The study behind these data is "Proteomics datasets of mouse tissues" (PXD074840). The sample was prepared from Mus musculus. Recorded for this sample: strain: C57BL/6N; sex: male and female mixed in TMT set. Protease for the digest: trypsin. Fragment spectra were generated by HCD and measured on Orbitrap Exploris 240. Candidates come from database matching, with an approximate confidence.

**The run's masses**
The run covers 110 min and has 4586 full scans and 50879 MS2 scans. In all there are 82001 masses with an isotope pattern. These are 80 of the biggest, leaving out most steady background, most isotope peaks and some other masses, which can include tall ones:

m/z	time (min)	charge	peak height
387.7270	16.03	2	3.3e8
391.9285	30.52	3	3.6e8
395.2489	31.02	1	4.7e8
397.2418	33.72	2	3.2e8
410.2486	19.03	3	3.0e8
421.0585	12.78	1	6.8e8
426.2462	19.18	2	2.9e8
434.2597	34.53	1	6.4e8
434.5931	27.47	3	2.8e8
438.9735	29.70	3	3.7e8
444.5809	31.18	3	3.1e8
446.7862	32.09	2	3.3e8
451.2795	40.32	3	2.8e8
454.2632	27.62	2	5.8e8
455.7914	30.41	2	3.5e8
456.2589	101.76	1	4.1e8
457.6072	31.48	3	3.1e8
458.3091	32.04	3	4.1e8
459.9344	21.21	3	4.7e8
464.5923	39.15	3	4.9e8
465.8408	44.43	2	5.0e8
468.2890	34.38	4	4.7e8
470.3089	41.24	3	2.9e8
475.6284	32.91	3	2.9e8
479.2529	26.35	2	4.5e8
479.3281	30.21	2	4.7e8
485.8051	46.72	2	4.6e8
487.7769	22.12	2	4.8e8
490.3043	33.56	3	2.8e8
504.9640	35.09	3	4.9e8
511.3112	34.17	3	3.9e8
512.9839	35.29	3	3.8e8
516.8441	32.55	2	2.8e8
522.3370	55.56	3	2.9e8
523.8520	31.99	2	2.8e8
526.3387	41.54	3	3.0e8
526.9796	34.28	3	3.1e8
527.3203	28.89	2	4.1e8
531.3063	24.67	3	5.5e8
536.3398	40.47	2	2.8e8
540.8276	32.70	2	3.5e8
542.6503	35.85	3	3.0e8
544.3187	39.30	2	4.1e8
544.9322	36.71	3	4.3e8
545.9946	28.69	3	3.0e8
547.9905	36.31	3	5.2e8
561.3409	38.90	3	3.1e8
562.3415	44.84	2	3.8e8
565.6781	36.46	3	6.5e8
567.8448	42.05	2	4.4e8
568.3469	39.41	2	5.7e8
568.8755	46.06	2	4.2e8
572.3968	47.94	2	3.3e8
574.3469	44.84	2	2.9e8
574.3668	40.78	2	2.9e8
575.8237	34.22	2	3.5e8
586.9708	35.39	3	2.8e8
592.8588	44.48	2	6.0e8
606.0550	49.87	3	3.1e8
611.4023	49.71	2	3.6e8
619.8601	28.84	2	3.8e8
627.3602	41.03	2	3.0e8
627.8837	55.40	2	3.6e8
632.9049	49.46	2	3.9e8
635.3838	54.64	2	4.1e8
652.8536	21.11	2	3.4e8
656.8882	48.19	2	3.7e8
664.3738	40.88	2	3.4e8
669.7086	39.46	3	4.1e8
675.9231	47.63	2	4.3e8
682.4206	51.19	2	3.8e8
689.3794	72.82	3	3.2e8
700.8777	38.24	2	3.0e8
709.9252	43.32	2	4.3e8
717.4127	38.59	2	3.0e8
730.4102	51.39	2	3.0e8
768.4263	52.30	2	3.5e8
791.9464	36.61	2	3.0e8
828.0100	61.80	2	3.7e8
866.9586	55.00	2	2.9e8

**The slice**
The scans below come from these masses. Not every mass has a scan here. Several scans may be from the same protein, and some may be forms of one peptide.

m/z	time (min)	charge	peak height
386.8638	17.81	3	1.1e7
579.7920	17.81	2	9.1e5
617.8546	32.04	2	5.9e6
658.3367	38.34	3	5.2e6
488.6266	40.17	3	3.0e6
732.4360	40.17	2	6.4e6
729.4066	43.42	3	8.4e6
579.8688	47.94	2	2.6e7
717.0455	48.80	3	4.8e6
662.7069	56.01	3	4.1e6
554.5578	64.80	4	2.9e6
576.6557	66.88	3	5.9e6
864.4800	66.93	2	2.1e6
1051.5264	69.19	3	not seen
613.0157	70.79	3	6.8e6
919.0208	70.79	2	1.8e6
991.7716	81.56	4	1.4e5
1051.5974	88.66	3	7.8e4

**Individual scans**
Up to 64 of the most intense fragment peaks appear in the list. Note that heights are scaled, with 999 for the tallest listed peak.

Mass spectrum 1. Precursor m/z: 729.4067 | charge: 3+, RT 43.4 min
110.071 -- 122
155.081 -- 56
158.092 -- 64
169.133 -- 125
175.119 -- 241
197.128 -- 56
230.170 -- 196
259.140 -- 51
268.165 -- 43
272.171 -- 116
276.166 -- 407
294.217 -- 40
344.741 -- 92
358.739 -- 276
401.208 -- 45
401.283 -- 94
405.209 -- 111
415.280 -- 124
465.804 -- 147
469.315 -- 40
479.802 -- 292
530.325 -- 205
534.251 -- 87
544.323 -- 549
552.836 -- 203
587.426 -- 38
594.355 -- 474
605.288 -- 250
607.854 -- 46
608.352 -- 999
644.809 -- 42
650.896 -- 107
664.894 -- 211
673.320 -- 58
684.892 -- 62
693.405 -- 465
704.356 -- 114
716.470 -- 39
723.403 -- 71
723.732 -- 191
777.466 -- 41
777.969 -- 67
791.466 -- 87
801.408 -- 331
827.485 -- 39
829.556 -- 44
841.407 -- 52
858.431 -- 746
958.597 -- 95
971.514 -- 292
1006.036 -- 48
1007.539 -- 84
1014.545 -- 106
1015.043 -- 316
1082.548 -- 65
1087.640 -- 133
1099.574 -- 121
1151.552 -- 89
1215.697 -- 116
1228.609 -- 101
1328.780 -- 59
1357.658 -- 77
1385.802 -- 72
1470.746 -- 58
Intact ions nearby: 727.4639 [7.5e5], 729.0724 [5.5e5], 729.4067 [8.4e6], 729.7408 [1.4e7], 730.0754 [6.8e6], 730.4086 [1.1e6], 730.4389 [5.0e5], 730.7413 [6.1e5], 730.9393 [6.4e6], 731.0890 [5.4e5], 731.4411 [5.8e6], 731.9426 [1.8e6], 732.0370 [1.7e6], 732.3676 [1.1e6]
Fragment matches: internal GP (155.08), y1-NH3+ (158.09), internal PV-CO (169.13), y1+ (175.12), internal PV (197.13), cleaved tag (230.17), y2-NH3+ (259.14), internal LGP (268.17), y2+ (276.17), b1++ (294.22), b2++ (358.74), y7++ (401.21), y3+ (405.21), b3++ (415.28), b4++ (479.80), y4+ (534.25), b5++ (544.32), b1+ (587.43), y5+ (605.29), b6++ (608.35), b7++ (664.89), b8-NH3++ (684.89), b8++ (693.41), y6+ (704.36), b2+ (716.47), precursor-H2O+++ (723.40), precursor-NH3+++ (723.73), b10++ (791.47), y7+ (801.41), b3+ (829.56), y8-NH3+ (841.41), y8+ (858.43), b4+ (958.60), y9+ (971.51), y10-NH3+ (1082.55), b5+ (1087.64), y10+ (1099.57), b6+ (1215.70), y11+ (1228.61), b7+ (1328.78), y12+ (1357.66), b8+ (1385.80), y13+ (1470.75)
What it could be:
* [TMT6plex]-K[TMT6plex]ELEEQLGPVAEETR (confidence 99%)
From: Apolipoprotein E (Apoe, P08226)

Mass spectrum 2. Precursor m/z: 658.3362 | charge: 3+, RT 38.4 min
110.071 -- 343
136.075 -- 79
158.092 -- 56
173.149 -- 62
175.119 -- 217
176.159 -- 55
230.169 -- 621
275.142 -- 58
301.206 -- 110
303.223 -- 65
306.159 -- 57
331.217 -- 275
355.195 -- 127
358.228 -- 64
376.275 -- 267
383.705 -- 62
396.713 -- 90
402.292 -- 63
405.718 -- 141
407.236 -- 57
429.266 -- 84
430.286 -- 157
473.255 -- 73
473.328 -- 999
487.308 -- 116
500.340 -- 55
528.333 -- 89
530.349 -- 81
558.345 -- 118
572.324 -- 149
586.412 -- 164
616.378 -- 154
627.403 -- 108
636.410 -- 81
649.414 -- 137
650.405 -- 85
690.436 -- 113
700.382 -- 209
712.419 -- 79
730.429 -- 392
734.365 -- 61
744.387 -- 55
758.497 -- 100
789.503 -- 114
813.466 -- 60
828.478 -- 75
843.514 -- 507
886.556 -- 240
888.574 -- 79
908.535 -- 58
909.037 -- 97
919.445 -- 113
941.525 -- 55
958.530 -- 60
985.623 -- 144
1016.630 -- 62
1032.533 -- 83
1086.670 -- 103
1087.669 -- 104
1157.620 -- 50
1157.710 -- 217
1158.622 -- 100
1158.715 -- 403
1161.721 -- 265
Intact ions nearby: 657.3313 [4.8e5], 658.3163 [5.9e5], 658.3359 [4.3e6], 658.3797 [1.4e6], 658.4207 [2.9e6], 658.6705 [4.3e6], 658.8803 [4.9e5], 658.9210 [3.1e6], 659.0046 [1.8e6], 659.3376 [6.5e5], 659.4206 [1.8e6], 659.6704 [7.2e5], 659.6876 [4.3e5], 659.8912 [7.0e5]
Fragment matches: immonium H (110.07), y1-NH3+ (158.09), y1+ (175.12), cleaved tag (230.17), b4++ (355.20), b5-H2O++ (396.71), b5++ (405.72), b2+ (473.26), b3+ (572.32), y6+ (734.37), y8+ (919.45), y9+ (1032.53)
What it could be:
* [TMT6plex]-NEVHTMLGQSTEEIR (confidence 99%)
From: Apolipoprotein E (Apoe, P08226)

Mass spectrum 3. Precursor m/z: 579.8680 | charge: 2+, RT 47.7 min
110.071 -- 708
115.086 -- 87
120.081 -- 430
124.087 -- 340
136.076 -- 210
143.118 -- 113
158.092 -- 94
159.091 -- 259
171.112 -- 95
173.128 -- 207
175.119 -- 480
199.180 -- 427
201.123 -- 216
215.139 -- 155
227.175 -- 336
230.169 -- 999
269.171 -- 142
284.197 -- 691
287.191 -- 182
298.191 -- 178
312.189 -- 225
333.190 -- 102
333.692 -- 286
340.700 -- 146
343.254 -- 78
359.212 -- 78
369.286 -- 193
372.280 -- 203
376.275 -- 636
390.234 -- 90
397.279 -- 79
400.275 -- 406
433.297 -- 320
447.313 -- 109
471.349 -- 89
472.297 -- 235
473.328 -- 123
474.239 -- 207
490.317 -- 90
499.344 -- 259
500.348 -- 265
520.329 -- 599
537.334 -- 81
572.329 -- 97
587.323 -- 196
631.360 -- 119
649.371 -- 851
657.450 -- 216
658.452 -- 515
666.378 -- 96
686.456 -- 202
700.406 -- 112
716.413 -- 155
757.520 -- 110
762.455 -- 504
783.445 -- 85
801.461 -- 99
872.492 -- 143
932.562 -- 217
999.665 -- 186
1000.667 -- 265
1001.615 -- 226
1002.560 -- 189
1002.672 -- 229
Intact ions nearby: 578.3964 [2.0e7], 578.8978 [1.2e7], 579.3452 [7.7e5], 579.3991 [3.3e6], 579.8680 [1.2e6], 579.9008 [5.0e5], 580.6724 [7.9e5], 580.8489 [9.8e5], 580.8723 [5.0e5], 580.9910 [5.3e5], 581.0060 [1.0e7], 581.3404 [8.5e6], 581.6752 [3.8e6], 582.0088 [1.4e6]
Fragment matches: a2+ (199.18), b2+ (227.18), cleaved tag (230.17), b3+ (284.20), a4+ (369.29), y1+ (376.28), b4+ (397.28), y2+ (433.30), y3+ (520.33), y4-H2O+ (631.36), y4+ (649.37), y5+ (762.46), y7+ (932.56)
What it could be:
* ILGLIESGK[TMT6plex] (confidence 99%)
From: Aldehyde dehydrogenase, cytosolic 1 (Aldh1a7, O35945)

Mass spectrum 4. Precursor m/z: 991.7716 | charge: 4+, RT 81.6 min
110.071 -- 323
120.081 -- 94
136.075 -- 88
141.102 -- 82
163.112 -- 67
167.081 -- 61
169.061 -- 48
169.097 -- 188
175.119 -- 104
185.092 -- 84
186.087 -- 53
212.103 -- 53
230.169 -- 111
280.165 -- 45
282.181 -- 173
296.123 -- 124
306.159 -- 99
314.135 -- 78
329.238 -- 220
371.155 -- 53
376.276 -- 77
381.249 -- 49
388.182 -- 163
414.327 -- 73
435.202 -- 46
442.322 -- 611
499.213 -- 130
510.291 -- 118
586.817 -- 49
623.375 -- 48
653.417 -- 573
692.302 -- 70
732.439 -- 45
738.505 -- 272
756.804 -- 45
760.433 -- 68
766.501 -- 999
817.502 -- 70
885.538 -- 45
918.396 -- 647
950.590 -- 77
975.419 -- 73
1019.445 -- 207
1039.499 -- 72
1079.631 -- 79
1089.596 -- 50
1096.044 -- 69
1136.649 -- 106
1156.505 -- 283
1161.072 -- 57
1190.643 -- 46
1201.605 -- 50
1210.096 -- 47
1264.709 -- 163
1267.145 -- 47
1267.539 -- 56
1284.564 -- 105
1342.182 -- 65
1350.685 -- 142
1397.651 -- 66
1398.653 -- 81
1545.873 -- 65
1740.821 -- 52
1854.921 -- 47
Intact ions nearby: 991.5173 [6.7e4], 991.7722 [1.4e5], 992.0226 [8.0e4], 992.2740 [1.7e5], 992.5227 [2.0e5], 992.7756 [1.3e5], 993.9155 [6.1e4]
Fragment matches: immonium H (110.07), internal PA-CO (141.10), internal PS-H2O (167.08), internal PA (169.10), y1+ (175.12), internal PS (185.09), internal GQ (186.09), internal PN (212.10), cleaved tag (230.17), internal PAL (282.18), internal PSE-H2O (296.12), y2+ (306.16), internal PSE (314.14), b1+ (329.24), internal PSEG (371.16), internal PALV (381.25), a2+ (414.33), y3+ (435.20), b2+ (442.32), internal PSEGQ (499.21), internal PALVE (510.29), internal PALVEI (623.38), b4+ (653.42), y5+ (692.30), a5+ (738.51), b5+ (766.50), y7+ (918.40), b7+ (950.59), y8+ (1019.45), y17++ (1039.50), b8+ (1079.63), y18++ (1096.04), b9+ (1136.65), y9+ (1156.51), y20++ (1210.10), b10+ (1264.71), y10-NH3+ (1267.54), y10+ (1284.56), y23-NH3++ (1342.18), y23++ (1350.69), y11+ (1397.65), y11+ 13C (1398.65), b13+ (1545.87), y14+ (1740.82)
What it could be:
* [TMT6plex]-VIPNLPSEGQPALVEIHSLETLLQHTPEQEEMR (confidence 99%)
From: Protein transport protein Sec16A (Sec16a, E9QAT4)

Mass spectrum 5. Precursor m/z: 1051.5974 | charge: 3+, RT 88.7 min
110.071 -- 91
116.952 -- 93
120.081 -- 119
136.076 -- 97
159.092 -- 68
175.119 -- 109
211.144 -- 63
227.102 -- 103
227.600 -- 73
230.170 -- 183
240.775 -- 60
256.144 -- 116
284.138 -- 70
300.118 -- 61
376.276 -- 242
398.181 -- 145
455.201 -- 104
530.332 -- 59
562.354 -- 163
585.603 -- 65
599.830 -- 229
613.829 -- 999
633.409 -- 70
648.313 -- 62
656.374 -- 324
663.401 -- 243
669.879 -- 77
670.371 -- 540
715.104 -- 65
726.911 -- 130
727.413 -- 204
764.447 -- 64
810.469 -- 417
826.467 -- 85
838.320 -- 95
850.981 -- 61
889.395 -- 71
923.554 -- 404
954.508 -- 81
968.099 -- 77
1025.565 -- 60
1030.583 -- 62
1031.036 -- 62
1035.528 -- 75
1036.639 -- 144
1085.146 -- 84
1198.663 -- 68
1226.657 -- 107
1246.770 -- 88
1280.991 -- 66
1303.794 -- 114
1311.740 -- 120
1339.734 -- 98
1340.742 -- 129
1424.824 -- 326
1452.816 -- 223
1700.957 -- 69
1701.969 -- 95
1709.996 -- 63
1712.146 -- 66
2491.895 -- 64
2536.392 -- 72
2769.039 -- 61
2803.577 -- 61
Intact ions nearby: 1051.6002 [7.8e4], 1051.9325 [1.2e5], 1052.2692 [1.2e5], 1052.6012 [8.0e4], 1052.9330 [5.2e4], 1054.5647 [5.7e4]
Fragment matches: immonium F (120.08), immonium W (159.09), internal PI (211.14), internal EP (227.10), cleaved tag (230.17), internal PW-CO (256.14), internal PW (284.14), y1+ (376.28), internal PWN (398.18), internal PWNG (455.20), y2+ (562.35), b9++ (613.83), y3+ (663.40), b10++ (670.37), b11++ (726.91), b11++ 13C (727.41), y4+ (810.47), y12++ (850.98), y5+ (923.55), y6+ (1036.64), b9+ (1226.66), y8+ (1246.77), y9+ (1303.79), a10+ (1311.74), b10+ (1339.73), b10+ 13C (1340.74), a11+ (1424.82), b11+ (1452.82), y12+ (1700.96), y12+ 13C (1701.97)
What it could be:
* [TMT6plex]-REPIGVC[Carbamidomethyl]GQIIPWNGPLIIFTWK[TMT6plex] (confidence 99%)
From: Aldehyde dehydrogenase, cytosolic 1 (Aldh1a7, O35945)

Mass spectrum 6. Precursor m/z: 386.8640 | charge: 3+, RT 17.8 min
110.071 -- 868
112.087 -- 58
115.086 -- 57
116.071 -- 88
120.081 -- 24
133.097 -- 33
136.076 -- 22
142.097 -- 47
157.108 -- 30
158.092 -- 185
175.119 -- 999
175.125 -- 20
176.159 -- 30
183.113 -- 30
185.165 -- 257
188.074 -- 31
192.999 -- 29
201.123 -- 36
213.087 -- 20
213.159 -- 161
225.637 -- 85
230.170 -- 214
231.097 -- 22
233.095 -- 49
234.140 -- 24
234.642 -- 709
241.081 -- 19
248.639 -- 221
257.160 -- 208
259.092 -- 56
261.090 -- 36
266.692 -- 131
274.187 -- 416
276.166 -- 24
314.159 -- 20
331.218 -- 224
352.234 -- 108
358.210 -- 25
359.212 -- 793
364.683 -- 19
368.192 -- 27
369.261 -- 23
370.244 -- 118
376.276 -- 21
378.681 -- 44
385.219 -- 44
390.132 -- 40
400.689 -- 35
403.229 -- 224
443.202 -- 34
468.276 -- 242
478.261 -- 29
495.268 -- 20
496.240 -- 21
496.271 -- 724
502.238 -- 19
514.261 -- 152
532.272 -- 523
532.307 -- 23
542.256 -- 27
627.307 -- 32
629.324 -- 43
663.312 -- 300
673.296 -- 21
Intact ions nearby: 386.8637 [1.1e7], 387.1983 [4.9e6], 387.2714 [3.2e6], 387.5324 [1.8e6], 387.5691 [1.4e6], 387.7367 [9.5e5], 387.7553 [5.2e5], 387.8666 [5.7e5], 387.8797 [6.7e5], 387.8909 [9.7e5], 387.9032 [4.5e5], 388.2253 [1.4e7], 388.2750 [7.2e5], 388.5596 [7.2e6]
Fragment matches: immonium H (110.07), immonium R-NH3 (112.09), y1-H2O+ (157.11), y1-NH3+ (158.09), y1+ (175.12), cleaved tag (230.17), internal EE-CO (231.10), internal ME-CO (233.10), internal EE-H2O (241.08), b2++ (248.64), y2-NH3+ (257.16), internal EE (259.09), internal ME (261.09), y2+ (274.19), b3++ (314.16), a1+ (331.22), b1+ (359.21), b4++ (378.68), y3-H2O+ (385.22), internal MEE (390.13), y6++ (400.69), y3+ (403.23), b5++ (443.20), a2+ (468.28), b2-H2O+ (478.26), b2+ (496.27), y4-H2O+ (514.26), y4+ (532.27), b3+ (627.31), y5+ (663.31)
What it could be:
* [TMT6plex]-EHMEEVR (confidence 99%)
From: Apolipoprotein E (Apoe, P08226)

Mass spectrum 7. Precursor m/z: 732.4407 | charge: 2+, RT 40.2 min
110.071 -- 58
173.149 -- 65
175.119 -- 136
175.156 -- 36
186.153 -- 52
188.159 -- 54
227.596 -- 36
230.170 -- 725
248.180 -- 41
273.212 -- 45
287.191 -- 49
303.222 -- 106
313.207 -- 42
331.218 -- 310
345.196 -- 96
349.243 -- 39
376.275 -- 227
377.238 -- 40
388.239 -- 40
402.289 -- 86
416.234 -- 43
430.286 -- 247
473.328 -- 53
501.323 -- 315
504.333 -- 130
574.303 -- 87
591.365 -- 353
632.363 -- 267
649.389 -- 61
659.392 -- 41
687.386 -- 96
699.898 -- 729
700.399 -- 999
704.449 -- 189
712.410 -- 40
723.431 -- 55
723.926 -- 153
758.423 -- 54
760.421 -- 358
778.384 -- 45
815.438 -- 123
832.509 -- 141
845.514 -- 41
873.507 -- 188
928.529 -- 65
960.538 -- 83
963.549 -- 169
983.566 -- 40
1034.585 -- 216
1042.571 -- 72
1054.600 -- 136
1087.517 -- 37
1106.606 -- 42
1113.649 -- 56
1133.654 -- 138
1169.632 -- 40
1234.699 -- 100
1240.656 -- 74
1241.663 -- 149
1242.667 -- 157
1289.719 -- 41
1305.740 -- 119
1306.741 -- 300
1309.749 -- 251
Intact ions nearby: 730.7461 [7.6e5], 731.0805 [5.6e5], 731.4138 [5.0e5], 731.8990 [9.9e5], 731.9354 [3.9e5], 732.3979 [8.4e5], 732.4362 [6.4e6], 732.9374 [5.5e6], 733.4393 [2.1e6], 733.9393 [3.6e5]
Fragment matches: cleaved tag (230.17), a1+ (303.22), b1+ (331.22), y1+ (376.28), a2+ (402.29), b2+ (430.29), a3+ (473.33), b3+ (501.32), y2+ (504.33), y3+ (591.37), b4+ (632.36), y4+ (704.45), precursor-H2O++ (723.43), precursor-NH3++ (723.93), b5+ (760.42), y5+ (832.51), a6+ (845.51), b6+ (873.51), b7+ (960.54), y6+ (963.55), y7+ (1034.59), y8+ (1133.65)
What it could be:
* [TMT6plex]-TVAMQISQK[TMT6plex] (confidence 90%)
From: Aldehyde dehydrogenase, cytosolic 1 (Aldh1a7, O35945)

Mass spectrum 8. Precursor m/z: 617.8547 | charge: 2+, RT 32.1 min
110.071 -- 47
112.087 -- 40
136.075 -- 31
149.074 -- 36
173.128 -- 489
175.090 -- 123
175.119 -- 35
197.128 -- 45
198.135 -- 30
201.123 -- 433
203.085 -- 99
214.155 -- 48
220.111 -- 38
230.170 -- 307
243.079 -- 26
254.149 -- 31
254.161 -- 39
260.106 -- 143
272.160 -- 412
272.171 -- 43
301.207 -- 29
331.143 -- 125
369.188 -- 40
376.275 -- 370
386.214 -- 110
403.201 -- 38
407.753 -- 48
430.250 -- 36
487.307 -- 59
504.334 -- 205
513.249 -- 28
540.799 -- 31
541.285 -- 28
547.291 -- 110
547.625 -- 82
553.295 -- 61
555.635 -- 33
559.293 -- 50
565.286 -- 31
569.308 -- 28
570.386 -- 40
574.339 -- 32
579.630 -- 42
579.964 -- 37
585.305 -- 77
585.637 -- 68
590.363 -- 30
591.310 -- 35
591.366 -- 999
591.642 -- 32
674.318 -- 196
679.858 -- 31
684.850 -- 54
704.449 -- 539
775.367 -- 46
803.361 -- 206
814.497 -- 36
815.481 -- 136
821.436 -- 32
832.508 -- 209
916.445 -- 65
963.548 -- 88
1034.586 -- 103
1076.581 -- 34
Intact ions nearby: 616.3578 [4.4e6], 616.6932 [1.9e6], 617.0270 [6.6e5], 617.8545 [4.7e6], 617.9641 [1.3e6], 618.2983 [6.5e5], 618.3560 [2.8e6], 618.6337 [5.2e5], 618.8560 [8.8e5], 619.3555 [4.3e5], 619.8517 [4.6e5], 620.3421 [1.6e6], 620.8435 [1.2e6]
Against scan 7, this peptide measures about 229.17 Da lighter. Shared peaks include scan 7's y1+, y2+, y3+, y4+, y5+, y6+ and y7+. Moved by the same mass: that scan's b4+ to 403.20.
Fragment matches: a2+ (173.13), internal AM-CO (175.09), b2+ (201.12), internal AM (203.09), cleaved tag (230.17), b3-H2O+ (254.15), internal MQ (260.11), b3+ (272.16), internal AMQ (331.14), y1+ (376.28), b4+ (403.20), y5-H2O++ (407.75), y2-NH3+ (487.31), y2+ (504.33), b5-H2O+ (513.25), y3-NH3+ (574.34), y3+ (591.37), y4+ (704.45), y5-H2O+ (814.50), y5-NH3+ (815.48), y5+ (832.51), y6+ (963.55), y7+ (1034.59)
What it could be:
* TVAMQISQK[TMT6plex] (confidence 99%)
From: Aldehyde dehydrogenase, cytosolic 1 (Aldh1a7, O35945)

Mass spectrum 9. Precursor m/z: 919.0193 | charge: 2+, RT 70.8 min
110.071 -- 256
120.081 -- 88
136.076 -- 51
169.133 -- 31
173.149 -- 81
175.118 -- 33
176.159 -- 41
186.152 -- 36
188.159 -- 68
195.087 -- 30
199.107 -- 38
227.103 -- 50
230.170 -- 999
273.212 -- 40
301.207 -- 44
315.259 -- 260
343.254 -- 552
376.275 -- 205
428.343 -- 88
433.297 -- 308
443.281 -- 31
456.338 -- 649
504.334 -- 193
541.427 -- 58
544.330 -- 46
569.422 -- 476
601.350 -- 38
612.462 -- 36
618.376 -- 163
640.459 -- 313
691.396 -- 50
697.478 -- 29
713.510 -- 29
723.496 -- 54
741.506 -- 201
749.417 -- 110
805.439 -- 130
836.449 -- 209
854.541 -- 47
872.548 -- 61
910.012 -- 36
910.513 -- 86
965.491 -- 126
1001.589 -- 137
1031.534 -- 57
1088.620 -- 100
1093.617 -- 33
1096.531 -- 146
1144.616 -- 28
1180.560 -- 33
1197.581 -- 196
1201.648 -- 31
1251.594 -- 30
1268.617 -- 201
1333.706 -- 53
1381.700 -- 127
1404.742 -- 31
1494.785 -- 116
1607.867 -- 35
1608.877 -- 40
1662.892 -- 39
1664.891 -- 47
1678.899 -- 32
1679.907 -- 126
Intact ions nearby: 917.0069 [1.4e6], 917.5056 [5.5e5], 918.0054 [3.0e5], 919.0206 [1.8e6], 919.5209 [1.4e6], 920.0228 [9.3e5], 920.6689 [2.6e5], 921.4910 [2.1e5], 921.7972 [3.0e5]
Fragment matches: cleaved tag (230.17), a1+ (315.26), b1+ (343.25), y1+ (376.28), a2+ (428.34), y2+ (433.30), b2+ (456.34), y3+ (504.33), a3+ (541.43), b3+ (569.42), y4-NH3+ (601.35), a4+ (612.46), y4+ (618.38), b4+ (640.46), a5+ (713.51), b5-H2O+ (723.50), b5+ (741.51), y5+ (749.42), y6+ (836.45), b6-H2O+ (854.54), b6+ (872.55), precursor-H2O++ (910.01), precursor-NH3++ (910.51), y7+ (965.49), b7+ (1001.59), b8+ (1088.62), y8+ (1096.53), y9-NH3+ (1180.56), y9+ (1197.58), b9-H2O+ (1201.65), y10-NH3+ (1251.59), y10+ (1268.62), b10+ (1333.71), y11+ (1381.70), b11+ (1404.74), y12+ (1494.79)
What it could be:
* [TMT6plex]-LLLATMESMNAGK[TMT6plex] (confidence 99%)
From: Aldehyde dehydrogenase, cytosolic 1 (Aldh1a7, O35945)

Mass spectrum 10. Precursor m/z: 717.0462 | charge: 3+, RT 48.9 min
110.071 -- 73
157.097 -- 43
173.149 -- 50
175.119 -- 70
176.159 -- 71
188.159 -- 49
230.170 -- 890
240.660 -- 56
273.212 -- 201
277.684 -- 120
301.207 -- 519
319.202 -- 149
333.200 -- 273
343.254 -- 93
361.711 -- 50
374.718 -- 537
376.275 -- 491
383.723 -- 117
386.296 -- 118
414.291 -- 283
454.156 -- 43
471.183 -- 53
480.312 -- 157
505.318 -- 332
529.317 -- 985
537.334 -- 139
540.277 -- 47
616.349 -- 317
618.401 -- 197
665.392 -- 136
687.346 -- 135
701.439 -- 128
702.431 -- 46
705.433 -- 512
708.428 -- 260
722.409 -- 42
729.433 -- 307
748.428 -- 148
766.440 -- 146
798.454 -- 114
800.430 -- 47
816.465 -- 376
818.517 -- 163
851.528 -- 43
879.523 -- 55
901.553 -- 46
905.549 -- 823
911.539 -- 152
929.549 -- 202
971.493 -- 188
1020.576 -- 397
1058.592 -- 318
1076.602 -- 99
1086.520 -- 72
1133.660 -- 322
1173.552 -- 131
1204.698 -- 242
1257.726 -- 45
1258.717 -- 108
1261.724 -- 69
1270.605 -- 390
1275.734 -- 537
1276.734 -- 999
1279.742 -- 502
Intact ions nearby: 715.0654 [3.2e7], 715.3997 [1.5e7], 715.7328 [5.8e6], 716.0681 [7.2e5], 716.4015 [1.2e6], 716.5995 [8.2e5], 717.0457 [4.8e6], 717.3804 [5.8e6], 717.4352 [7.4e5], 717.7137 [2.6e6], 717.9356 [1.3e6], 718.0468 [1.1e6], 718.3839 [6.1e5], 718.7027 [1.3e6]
Fragment matches: immonium H (110.07), y1+ (175.12), cleaved tag (230.17), b2++ (240.66), b4++ (333.20), b1+ (343.25), b5-H2O++ (374.72), b5++ (383.72), internal PSDGN (471.18), b2+ (480.31), b3+ (537.33), y4+ (540.28), b4+ (665.39), y5+ (687.35), b5-H2O+ (748.43), b5+ (766.44), y6+ (800.43), a6+ (851.53), b6+ (879.52), y8+ (971.49), y9+ (1086.52), y10+ (1173.55), y11+ (1270.61)
What it could be:
* [TMT6plex]-IHGQTIPSDGNIFTYTR (confidence 99%)
From: Aldehyde dehydrogenase, cytosolic 1 (Aldh1a7, O35945)
Looks chimeric with: [TMT6plex]-AIDSLSIEK[TMT6plex]/2 at m/z 717.43, with y1+ (376.28), b2+ (414.29), y2+ (505.32), b3+ (529.32), b4+ (616.35), y3+ (618.40), y4+ (705.43), b5+ (729.43), b6+ (816.47), y5+ (818.52), y6+ (905.55), b7+ (929.55), y7+ (1020.58), b8+ (1058.59), y8+ (1133.66)

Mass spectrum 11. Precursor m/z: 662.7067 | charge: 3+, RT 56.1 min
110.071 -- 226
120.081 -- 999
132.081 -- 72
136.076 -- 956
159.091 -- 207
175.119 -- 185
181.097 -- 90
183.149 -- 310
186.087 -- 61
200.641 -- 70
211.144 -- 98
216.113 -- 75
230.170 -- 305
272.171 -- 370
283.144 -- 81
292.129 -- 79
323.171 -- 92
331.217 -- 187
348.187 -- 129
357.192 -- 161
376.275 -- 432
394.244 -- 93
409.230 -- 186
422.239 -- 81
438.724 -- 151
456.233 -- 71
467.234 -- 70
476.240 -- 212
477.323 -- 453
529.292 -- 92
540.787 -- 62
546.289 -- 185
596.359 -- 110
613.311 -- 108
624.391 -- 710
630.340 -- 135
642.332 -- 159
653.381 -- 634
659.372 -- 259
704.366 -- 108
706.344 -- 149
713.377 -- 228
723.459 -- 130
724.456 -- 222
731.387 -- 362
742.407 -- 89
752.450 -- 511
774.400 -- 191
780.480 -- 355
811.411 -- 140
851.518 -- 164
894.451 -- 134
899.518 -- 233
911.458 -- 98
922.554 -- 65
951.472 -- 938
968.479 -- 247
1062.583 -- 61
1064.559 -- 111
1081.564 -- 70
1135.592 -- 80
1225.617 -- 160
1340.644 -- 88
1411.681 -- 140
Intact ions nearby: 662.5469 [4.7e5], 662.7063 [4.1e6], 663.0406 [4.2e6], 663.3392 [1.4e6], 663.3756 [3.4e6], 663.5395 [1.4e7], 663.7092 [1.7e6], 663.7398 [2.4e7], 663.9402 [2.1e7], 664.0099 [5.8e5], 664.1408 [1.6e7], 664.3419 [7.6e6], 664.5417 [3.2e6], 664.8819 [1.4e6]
Fragment matches: immonium F (120.08), immonium Y (136.08), cleaved tag (230.17), y1+ (376.28), y2+ (477.32), b3+ (529.29), b4-NH3+ (613.31), y3+ (624.39), b4+ (630.34), b5-H2O+ (713.38), y4+ (723.46), b5+ (731.39), y5+ (780.48), y6+ (851.52), b6+ (894.45), y7+ (922.55), b7+ (951.47), b8+ (1064.56), b9+ (1135.59)
What it could be:
* [TMT6plex]-ANNTTYGLAAGVFTK[TMT6plex] (confidence 99%)
From: Aldehyde dehydrogenase, cytosolic 1 (Aldh1a7, O35945)

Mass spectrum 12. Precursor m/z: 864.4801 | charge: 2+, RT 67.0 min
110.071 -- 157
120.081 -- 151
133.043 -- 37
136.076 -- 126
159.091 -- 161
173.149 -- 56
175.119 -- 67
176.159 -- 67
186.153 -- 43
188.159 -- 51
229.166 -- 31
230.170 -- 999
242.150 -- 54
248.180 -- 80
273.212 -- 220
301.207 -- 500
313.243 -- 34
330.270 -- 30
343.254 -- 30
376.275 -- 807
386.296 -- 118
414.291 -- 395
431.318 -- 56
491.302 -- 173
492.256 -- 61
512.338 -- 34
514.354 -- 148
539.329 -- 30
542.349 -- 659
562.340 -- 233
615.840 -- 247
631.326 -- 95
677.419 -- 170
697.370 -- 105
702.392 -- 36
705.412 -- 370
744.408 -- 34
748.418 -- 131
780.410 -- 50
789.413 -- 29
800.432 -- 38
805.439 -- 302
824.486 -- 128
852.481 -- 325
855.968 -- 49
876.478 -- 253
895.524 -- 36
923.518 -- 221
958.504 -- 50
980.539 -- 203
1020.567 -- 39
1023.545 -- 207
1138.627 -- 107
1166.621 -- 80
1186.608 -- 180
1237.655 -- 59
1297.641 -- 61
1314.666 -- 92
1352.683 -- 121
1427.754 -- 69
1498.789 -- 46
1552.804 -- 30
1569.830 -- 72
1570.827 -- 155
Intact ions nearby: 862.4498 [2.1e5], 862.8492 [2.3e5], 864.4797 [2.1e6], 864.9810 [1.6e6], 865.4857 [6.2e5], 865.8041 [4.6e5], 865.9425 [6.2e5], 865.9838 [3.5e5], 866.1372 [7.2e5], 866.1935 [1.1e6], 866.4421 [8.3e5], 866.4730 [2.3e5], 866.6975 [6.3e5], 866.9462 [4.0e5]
Fragment matches: immonium F (120.08), immonium Y (136.08), immonium W (159.09), cleaved tag (230.17), internal LQ (242.15), a1+ (273.21), b1+ (301.21), y1+ (376.28), a2+ (386.30), b2+ (414.29), y2+ (491.30), a3+ (514.35), b3+ (542.35), y3+ (562.34), a4+ (677.42), b4+ (705.41), y4+ (748.42), y5+ (805.44), a5+ (824.49), b5+ (852.48), precursor-NH3++ (855.97), y6+ (876.48), a6+ (895.52), b6+ (923.52), b7+ (980.54), y7+ (1023.55), a8+ (1138.63), b8+ (1166.62), y8+ (1186.61), b9+ (1237.66), y9-NH3+ (1297.64), y9+ (1314.67), b10+ (1352.68), y10+ (1427.75)
What it could be:
* [TMT6plex]-ALQYFAGWADK[TMT6plex] (confidence 99%)
From: Aldehyde dehydrogenase, cytosolic 1 (Aldh1a7, O35945)
Looks chimeric with: [TMT6plex]-SGDAAIVDMVPGK[TMT6plex]PMC[Carbamidomethyl]VESFSDYPPLGR/4 at m/z 864.19, with y1+ (175.12), y5+ (539.33), b5+ (631.33), y6+ (702.39), b6+ (744.41), b8+ (958.50)

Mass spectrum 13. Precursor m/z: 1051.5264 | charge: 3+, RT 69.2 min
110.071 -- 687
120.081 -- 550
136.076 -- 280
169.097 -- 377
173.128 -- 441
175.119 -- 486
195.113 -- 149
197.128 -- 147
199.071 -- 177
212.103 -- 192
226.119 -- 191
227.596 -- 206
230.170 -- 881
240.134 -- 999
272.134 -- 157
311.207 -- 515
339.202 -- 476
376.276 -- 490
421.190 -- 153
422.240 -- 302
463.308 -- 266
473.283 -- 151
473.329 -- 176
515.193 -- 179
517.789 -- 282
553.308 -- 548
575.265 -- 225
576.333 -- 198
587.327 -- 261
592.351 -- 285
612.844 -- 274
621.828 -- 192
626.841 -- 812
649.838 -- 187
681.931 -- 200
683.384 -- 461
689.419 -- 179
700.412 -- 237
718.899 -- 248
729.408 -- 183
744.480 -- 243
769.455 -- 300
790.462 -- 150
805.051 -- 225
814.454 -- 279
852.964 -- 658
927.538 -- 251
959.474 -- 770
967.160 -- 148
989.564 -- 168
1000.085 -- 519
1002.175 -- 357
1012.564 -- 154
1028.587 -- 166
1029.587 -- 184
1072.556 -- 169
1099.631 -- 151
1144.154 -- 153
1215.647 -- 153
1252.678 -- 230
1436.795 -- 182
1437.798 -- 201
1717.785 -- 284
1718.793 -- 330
Fragment matches: none
What it could be: none found

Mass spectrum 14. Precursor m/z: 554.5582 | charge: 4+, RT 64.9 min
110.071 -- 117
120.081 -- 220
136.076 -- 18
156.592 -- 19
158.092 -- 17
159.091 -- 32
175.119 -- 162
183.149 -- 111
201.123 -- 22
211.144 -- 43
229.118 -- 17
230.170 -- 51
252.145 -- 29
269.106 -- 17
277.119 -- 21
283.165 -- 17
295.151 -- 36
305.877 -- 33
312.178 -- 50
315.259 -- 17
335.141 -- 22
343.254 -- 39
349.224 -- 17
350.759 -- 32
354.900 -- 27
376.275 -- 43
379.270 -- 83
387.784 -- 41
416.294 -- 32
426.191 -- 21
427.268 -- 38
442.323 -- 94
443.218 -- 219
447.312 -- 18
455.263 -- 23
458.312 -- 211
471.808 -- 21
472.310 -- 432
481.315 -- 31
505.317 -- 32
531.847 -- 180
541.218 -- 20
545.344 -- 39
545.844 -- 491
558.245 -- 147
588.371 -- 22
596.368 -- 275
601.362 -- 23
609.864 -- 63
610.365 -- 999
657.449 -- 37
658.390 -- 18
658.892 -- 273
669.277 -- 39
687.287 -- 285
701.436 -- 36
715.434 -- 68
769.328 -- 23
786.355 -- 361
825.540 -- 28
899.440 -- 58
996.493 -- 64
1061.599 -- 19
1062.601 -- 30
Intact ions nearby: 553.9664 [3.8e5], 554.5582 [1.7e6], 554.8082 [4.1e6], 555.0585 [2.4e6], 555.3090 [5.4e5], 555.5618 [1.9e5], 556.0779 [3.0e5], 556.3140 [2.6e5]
Fragment matches: immonium H (110.07), immonium F (120.08), y2++ (156.59), y1-NH3+ (158.09), immonium W (159.09), y1+ (175.12), internal PI-CO (183.15), internal VE-CO (201.12), internal PI (211.14), internal VE (229.12), cleaved tag (230.17), internal MH (269.11), internal FE (277.12), y2-NH3+ (295.15), y2+ (312.18), a1+ (315.26), y5-H2O++ (335.14), b1+ (343.25), b2++ (350.76), b3++ (379.27), y3-NH3+ (426.19), y3+ (443.22), b4++ (472.31), y4-NH3+ (541.22), b5++ (545.84), y4+ (558.25), b6-H2O++ (601.36), b6++ (610.37), b7++ (658.89), y5-H2O+ (669.28), y5+ (687.29), b8++ (715.43), y6-NH3+ (769.33), y6+ (786.36), y7+ (899.44), y8+ (996.49)
What it could be:
* [TMT6plex]-LK[TMT6plex]GWFEPIVEDMHR (confidence 99%)
From: Apolipoprotein E (Apoe, P08226)

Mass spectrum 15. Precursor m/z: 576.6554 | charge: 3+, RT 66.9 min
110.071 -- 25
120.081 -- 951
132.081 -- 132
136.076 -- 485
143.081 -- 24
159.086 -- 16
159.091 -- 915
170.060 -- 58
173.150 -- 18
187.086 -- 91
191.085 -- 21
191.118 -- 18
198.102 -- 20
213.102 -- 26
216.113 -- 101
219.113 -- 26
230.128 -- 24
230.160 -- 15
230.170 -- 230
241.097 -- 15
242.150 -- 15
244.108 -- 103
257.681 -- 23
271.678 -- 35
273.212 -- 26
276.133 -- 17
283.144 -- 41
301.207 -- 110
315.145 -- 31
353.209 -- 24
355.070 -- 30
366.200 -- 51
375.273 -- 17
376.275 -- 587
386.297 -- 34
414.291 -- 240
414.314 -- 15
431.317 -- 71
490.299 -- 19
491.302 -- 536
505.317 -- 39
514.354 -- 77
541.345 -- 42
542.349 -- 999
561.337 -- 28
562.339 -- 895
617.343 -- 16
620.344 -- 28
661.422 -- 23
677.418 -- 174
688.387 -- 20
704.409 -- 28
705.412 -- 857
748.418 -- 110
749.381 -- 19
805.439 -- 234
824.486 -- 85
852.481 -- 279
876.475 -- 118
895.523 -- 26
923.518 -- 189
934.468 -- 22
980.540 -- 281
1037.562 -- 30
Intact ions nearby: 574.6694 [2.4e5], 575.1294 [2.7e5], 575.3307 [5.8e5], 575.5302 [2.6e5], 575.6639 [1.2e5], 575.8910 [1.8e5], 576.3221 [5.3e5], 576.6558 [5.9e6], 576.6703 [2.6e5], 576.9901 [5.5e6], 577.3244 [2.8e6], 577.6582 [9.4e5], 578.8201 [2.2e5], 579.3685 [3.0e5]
The same neutral mass as scan 12, at another charge and at about the same time. The peaks in common include scan 12's b6+, b7+, y1+, y2+, y3+, y4+, y5+ and y6+.
Fragment matches: immonium F (120.08), immonium Y (136.08), immonium W (159.09), internal FA-CO (191.12), internal GW-CO (216.11), internal FA (219.11), cleaved tag (230.17), internal LQ (242.15), internal GW (244.11), a1+ (273.21), internal FAG (276.13), b1+ (301.21), internal AGW (315.15), y4-NH3++ (366.20), y1+ (376.28), a2+ (386.30), b2+ (414.29), y2+ (491.30), a3+ (514.35), b3+ (542.35), y3+ (562.34), a4+ (677.42), b4-NH3+ (688.39), b4+ (705.41), y4+ (748.42), y5+ (805.44), a5+ (824.49), b5+ (852.48), y6+ (876.48), a6+ (895.52), b6+ (923.52), b7+ (980.54)
What it could be:
* [TMT6plex]-ALQYFAGWADK[TMT6plex] (confidence 99%)
From: Aldehyde dehydrogenase, cytosolic 1 (Aldh1a7, O35945)

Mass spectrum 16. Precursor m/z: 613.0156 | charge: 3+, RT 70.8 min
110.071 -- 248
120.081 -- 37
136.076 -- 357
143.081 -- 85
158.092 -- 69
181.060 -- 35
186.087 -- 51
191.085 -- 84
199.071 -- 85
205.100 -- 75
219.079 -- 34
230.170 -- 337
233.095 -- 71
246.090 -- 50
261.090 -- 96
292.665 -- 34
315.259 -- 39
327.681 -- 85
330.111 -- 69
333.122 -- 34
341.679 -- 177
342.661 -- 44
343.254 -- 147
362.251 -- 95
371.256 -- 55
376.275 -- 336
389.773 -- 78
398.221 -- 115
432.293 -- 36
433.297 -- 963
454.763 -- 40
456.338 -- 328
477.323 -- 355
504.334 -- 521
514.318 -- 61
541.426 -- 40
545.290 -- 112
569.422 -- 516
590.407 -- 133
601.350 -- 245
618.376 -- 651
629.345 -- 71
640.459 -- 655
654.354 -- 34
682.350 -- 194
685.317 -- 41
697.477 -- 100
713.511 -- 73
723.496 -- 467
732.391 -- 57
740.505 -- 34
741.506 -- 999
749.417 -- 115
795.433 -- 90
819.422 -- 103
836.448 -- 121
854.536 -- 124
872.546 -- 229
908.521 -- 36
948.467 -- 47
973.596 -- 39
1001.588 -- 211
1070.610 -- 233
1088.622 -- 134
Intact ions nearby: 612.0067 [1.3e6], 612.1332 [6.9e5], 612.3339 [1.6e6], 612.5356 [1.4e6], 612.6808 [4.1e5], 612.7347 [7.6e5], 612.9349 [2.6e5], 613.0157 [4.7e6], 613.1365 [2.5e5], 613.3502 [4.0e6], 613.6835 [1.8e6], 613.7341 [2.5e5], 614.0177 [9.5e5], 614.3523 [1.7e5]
Same neutral mass as scan 9, in a different charge state and at about the same time. The peaks in common include that scan's b7+, b8+, y1+, y2+, y3+, y4+, y5+ and y6+.
Fragment matches: internal NA-CO (158.09), internal NA (186.09), internal SM-CO (191.09), internal TM-CO (205.10), internal SM (219.08), cleaved tag (230.17), internal TM (233.10), internal MN (246.09), internal ME (261.09), a1+ (315.26), internal SMN (333.12), b1+ (343.25), y1+ (376.28), y2+ (433.30), b2+ (456.34), y3+ (504.33), a3+ (541.43), b3+ (569.42), y4-NH3+ (601.35), y4+ (618.38), b4+ (640.46), y11-H2O++ (682.35), a5+ (713.51), b5-H2O+ (723.50), y5-NH3+ (732.39), b5+ (741.51), y5+ (749.42), y6-NH3+ (819.42), y6+ (836.45), b6-H2O+ (854.54), b6+ (872.55), y7-NH3+ (948.47), a7+ (973.60), b7+ (1001.59), b8-H2O+ (1070.61), b8+ (1088.62)
What it could be:
* [TMT6plex]-LLLATMESMNAGK[TMT6plex] (confidence 99%)
From: Aldehyde dehydrogenase, cytosolic 1 (Aldh1a7, O35945)

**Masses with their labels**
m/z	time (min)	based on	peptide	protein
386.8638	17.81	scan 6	[TMT6plex]-EHMEEVR	Apoe
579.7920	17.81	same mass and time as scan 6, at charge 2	[TMT6plex]-EHMEEVR	Apoe
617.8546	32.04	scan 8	TVAMQISQK[TMT6plex]	Aldh1a7
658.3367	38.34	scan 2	[TMT6plex]-NEVHTMLGQSTEEIR	Apoe
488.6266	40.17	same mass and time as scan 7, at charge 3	[TMT6plex]-TVAMQISQK[TMT6plex]	Aldh1a7
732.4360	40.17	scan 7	[TMT6plex]-TVAMQISQK[TMT6plex]	Aldh1a7
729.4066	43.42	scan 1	[TMT6plex]-K[TMT6plex]ELEEQLGPVAEETR	Apoe
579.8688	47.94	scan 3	ILGLIESGK[TMT6plex]	Aldh1a7
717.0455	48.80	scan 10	[TMT6plex]-IHGQTIPSDGNIFTYTR	Aldh1a7
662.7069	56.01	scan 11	[TMT6plex]-ANNTTYGLAAGVFTK[TMT6plex]	Aldh1a7
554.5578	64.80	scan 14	[TMT6plex]-LK[TMT6plex]GWFEPIVEDMHR	Apoe
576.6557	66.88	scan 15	[TMT6plex]-ALQYFAGWADK[TMT6plex]	Aldh1a7
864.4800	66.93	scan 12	[TMT6plex]-ALQYFAGWADK[TMT6plex]	Aldh1a7
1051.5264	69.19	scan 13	no label	-
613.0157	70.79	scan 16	[TMT6plex]-LLLATMESMNAGK[TMT6plex]	Aldh1a7
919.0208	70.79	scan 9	[TMT6plex]-LLLATMESMNAGK[TMT6plex]	Aldh1a7
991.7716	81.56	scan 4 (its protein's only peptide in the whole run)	[TMT6plex]-VIPNLPSEGQPALVEIHSLETLLQHTPEQEEMR	Sec16a (rests on one peptide)
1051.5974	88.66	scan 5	[TMT6plex]-REPIGVC[Carbamidomethyl]GQIIPWNGPLIIFTWK[TMT6plex]	Aldh1a7

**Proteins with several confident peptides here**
- Scans 1, 2, 6 and 14: 4 peptides of Apolipoprotein E (Apoe, P08226). These scans cover residues 86-100, 130-144, 244-250 and 271-284 of its 311 residues.
- Scans 3, 5, 7, 8, 9, 10, 11, 12, 15 and 16: 7 peptides of Aldehyde dehydrogenase, cytosolic 1 (Aldh1a7, O35945). These scans cover residues 101-113, 129-179, 354-362, 421-435 and 491-499 of its 501 residues.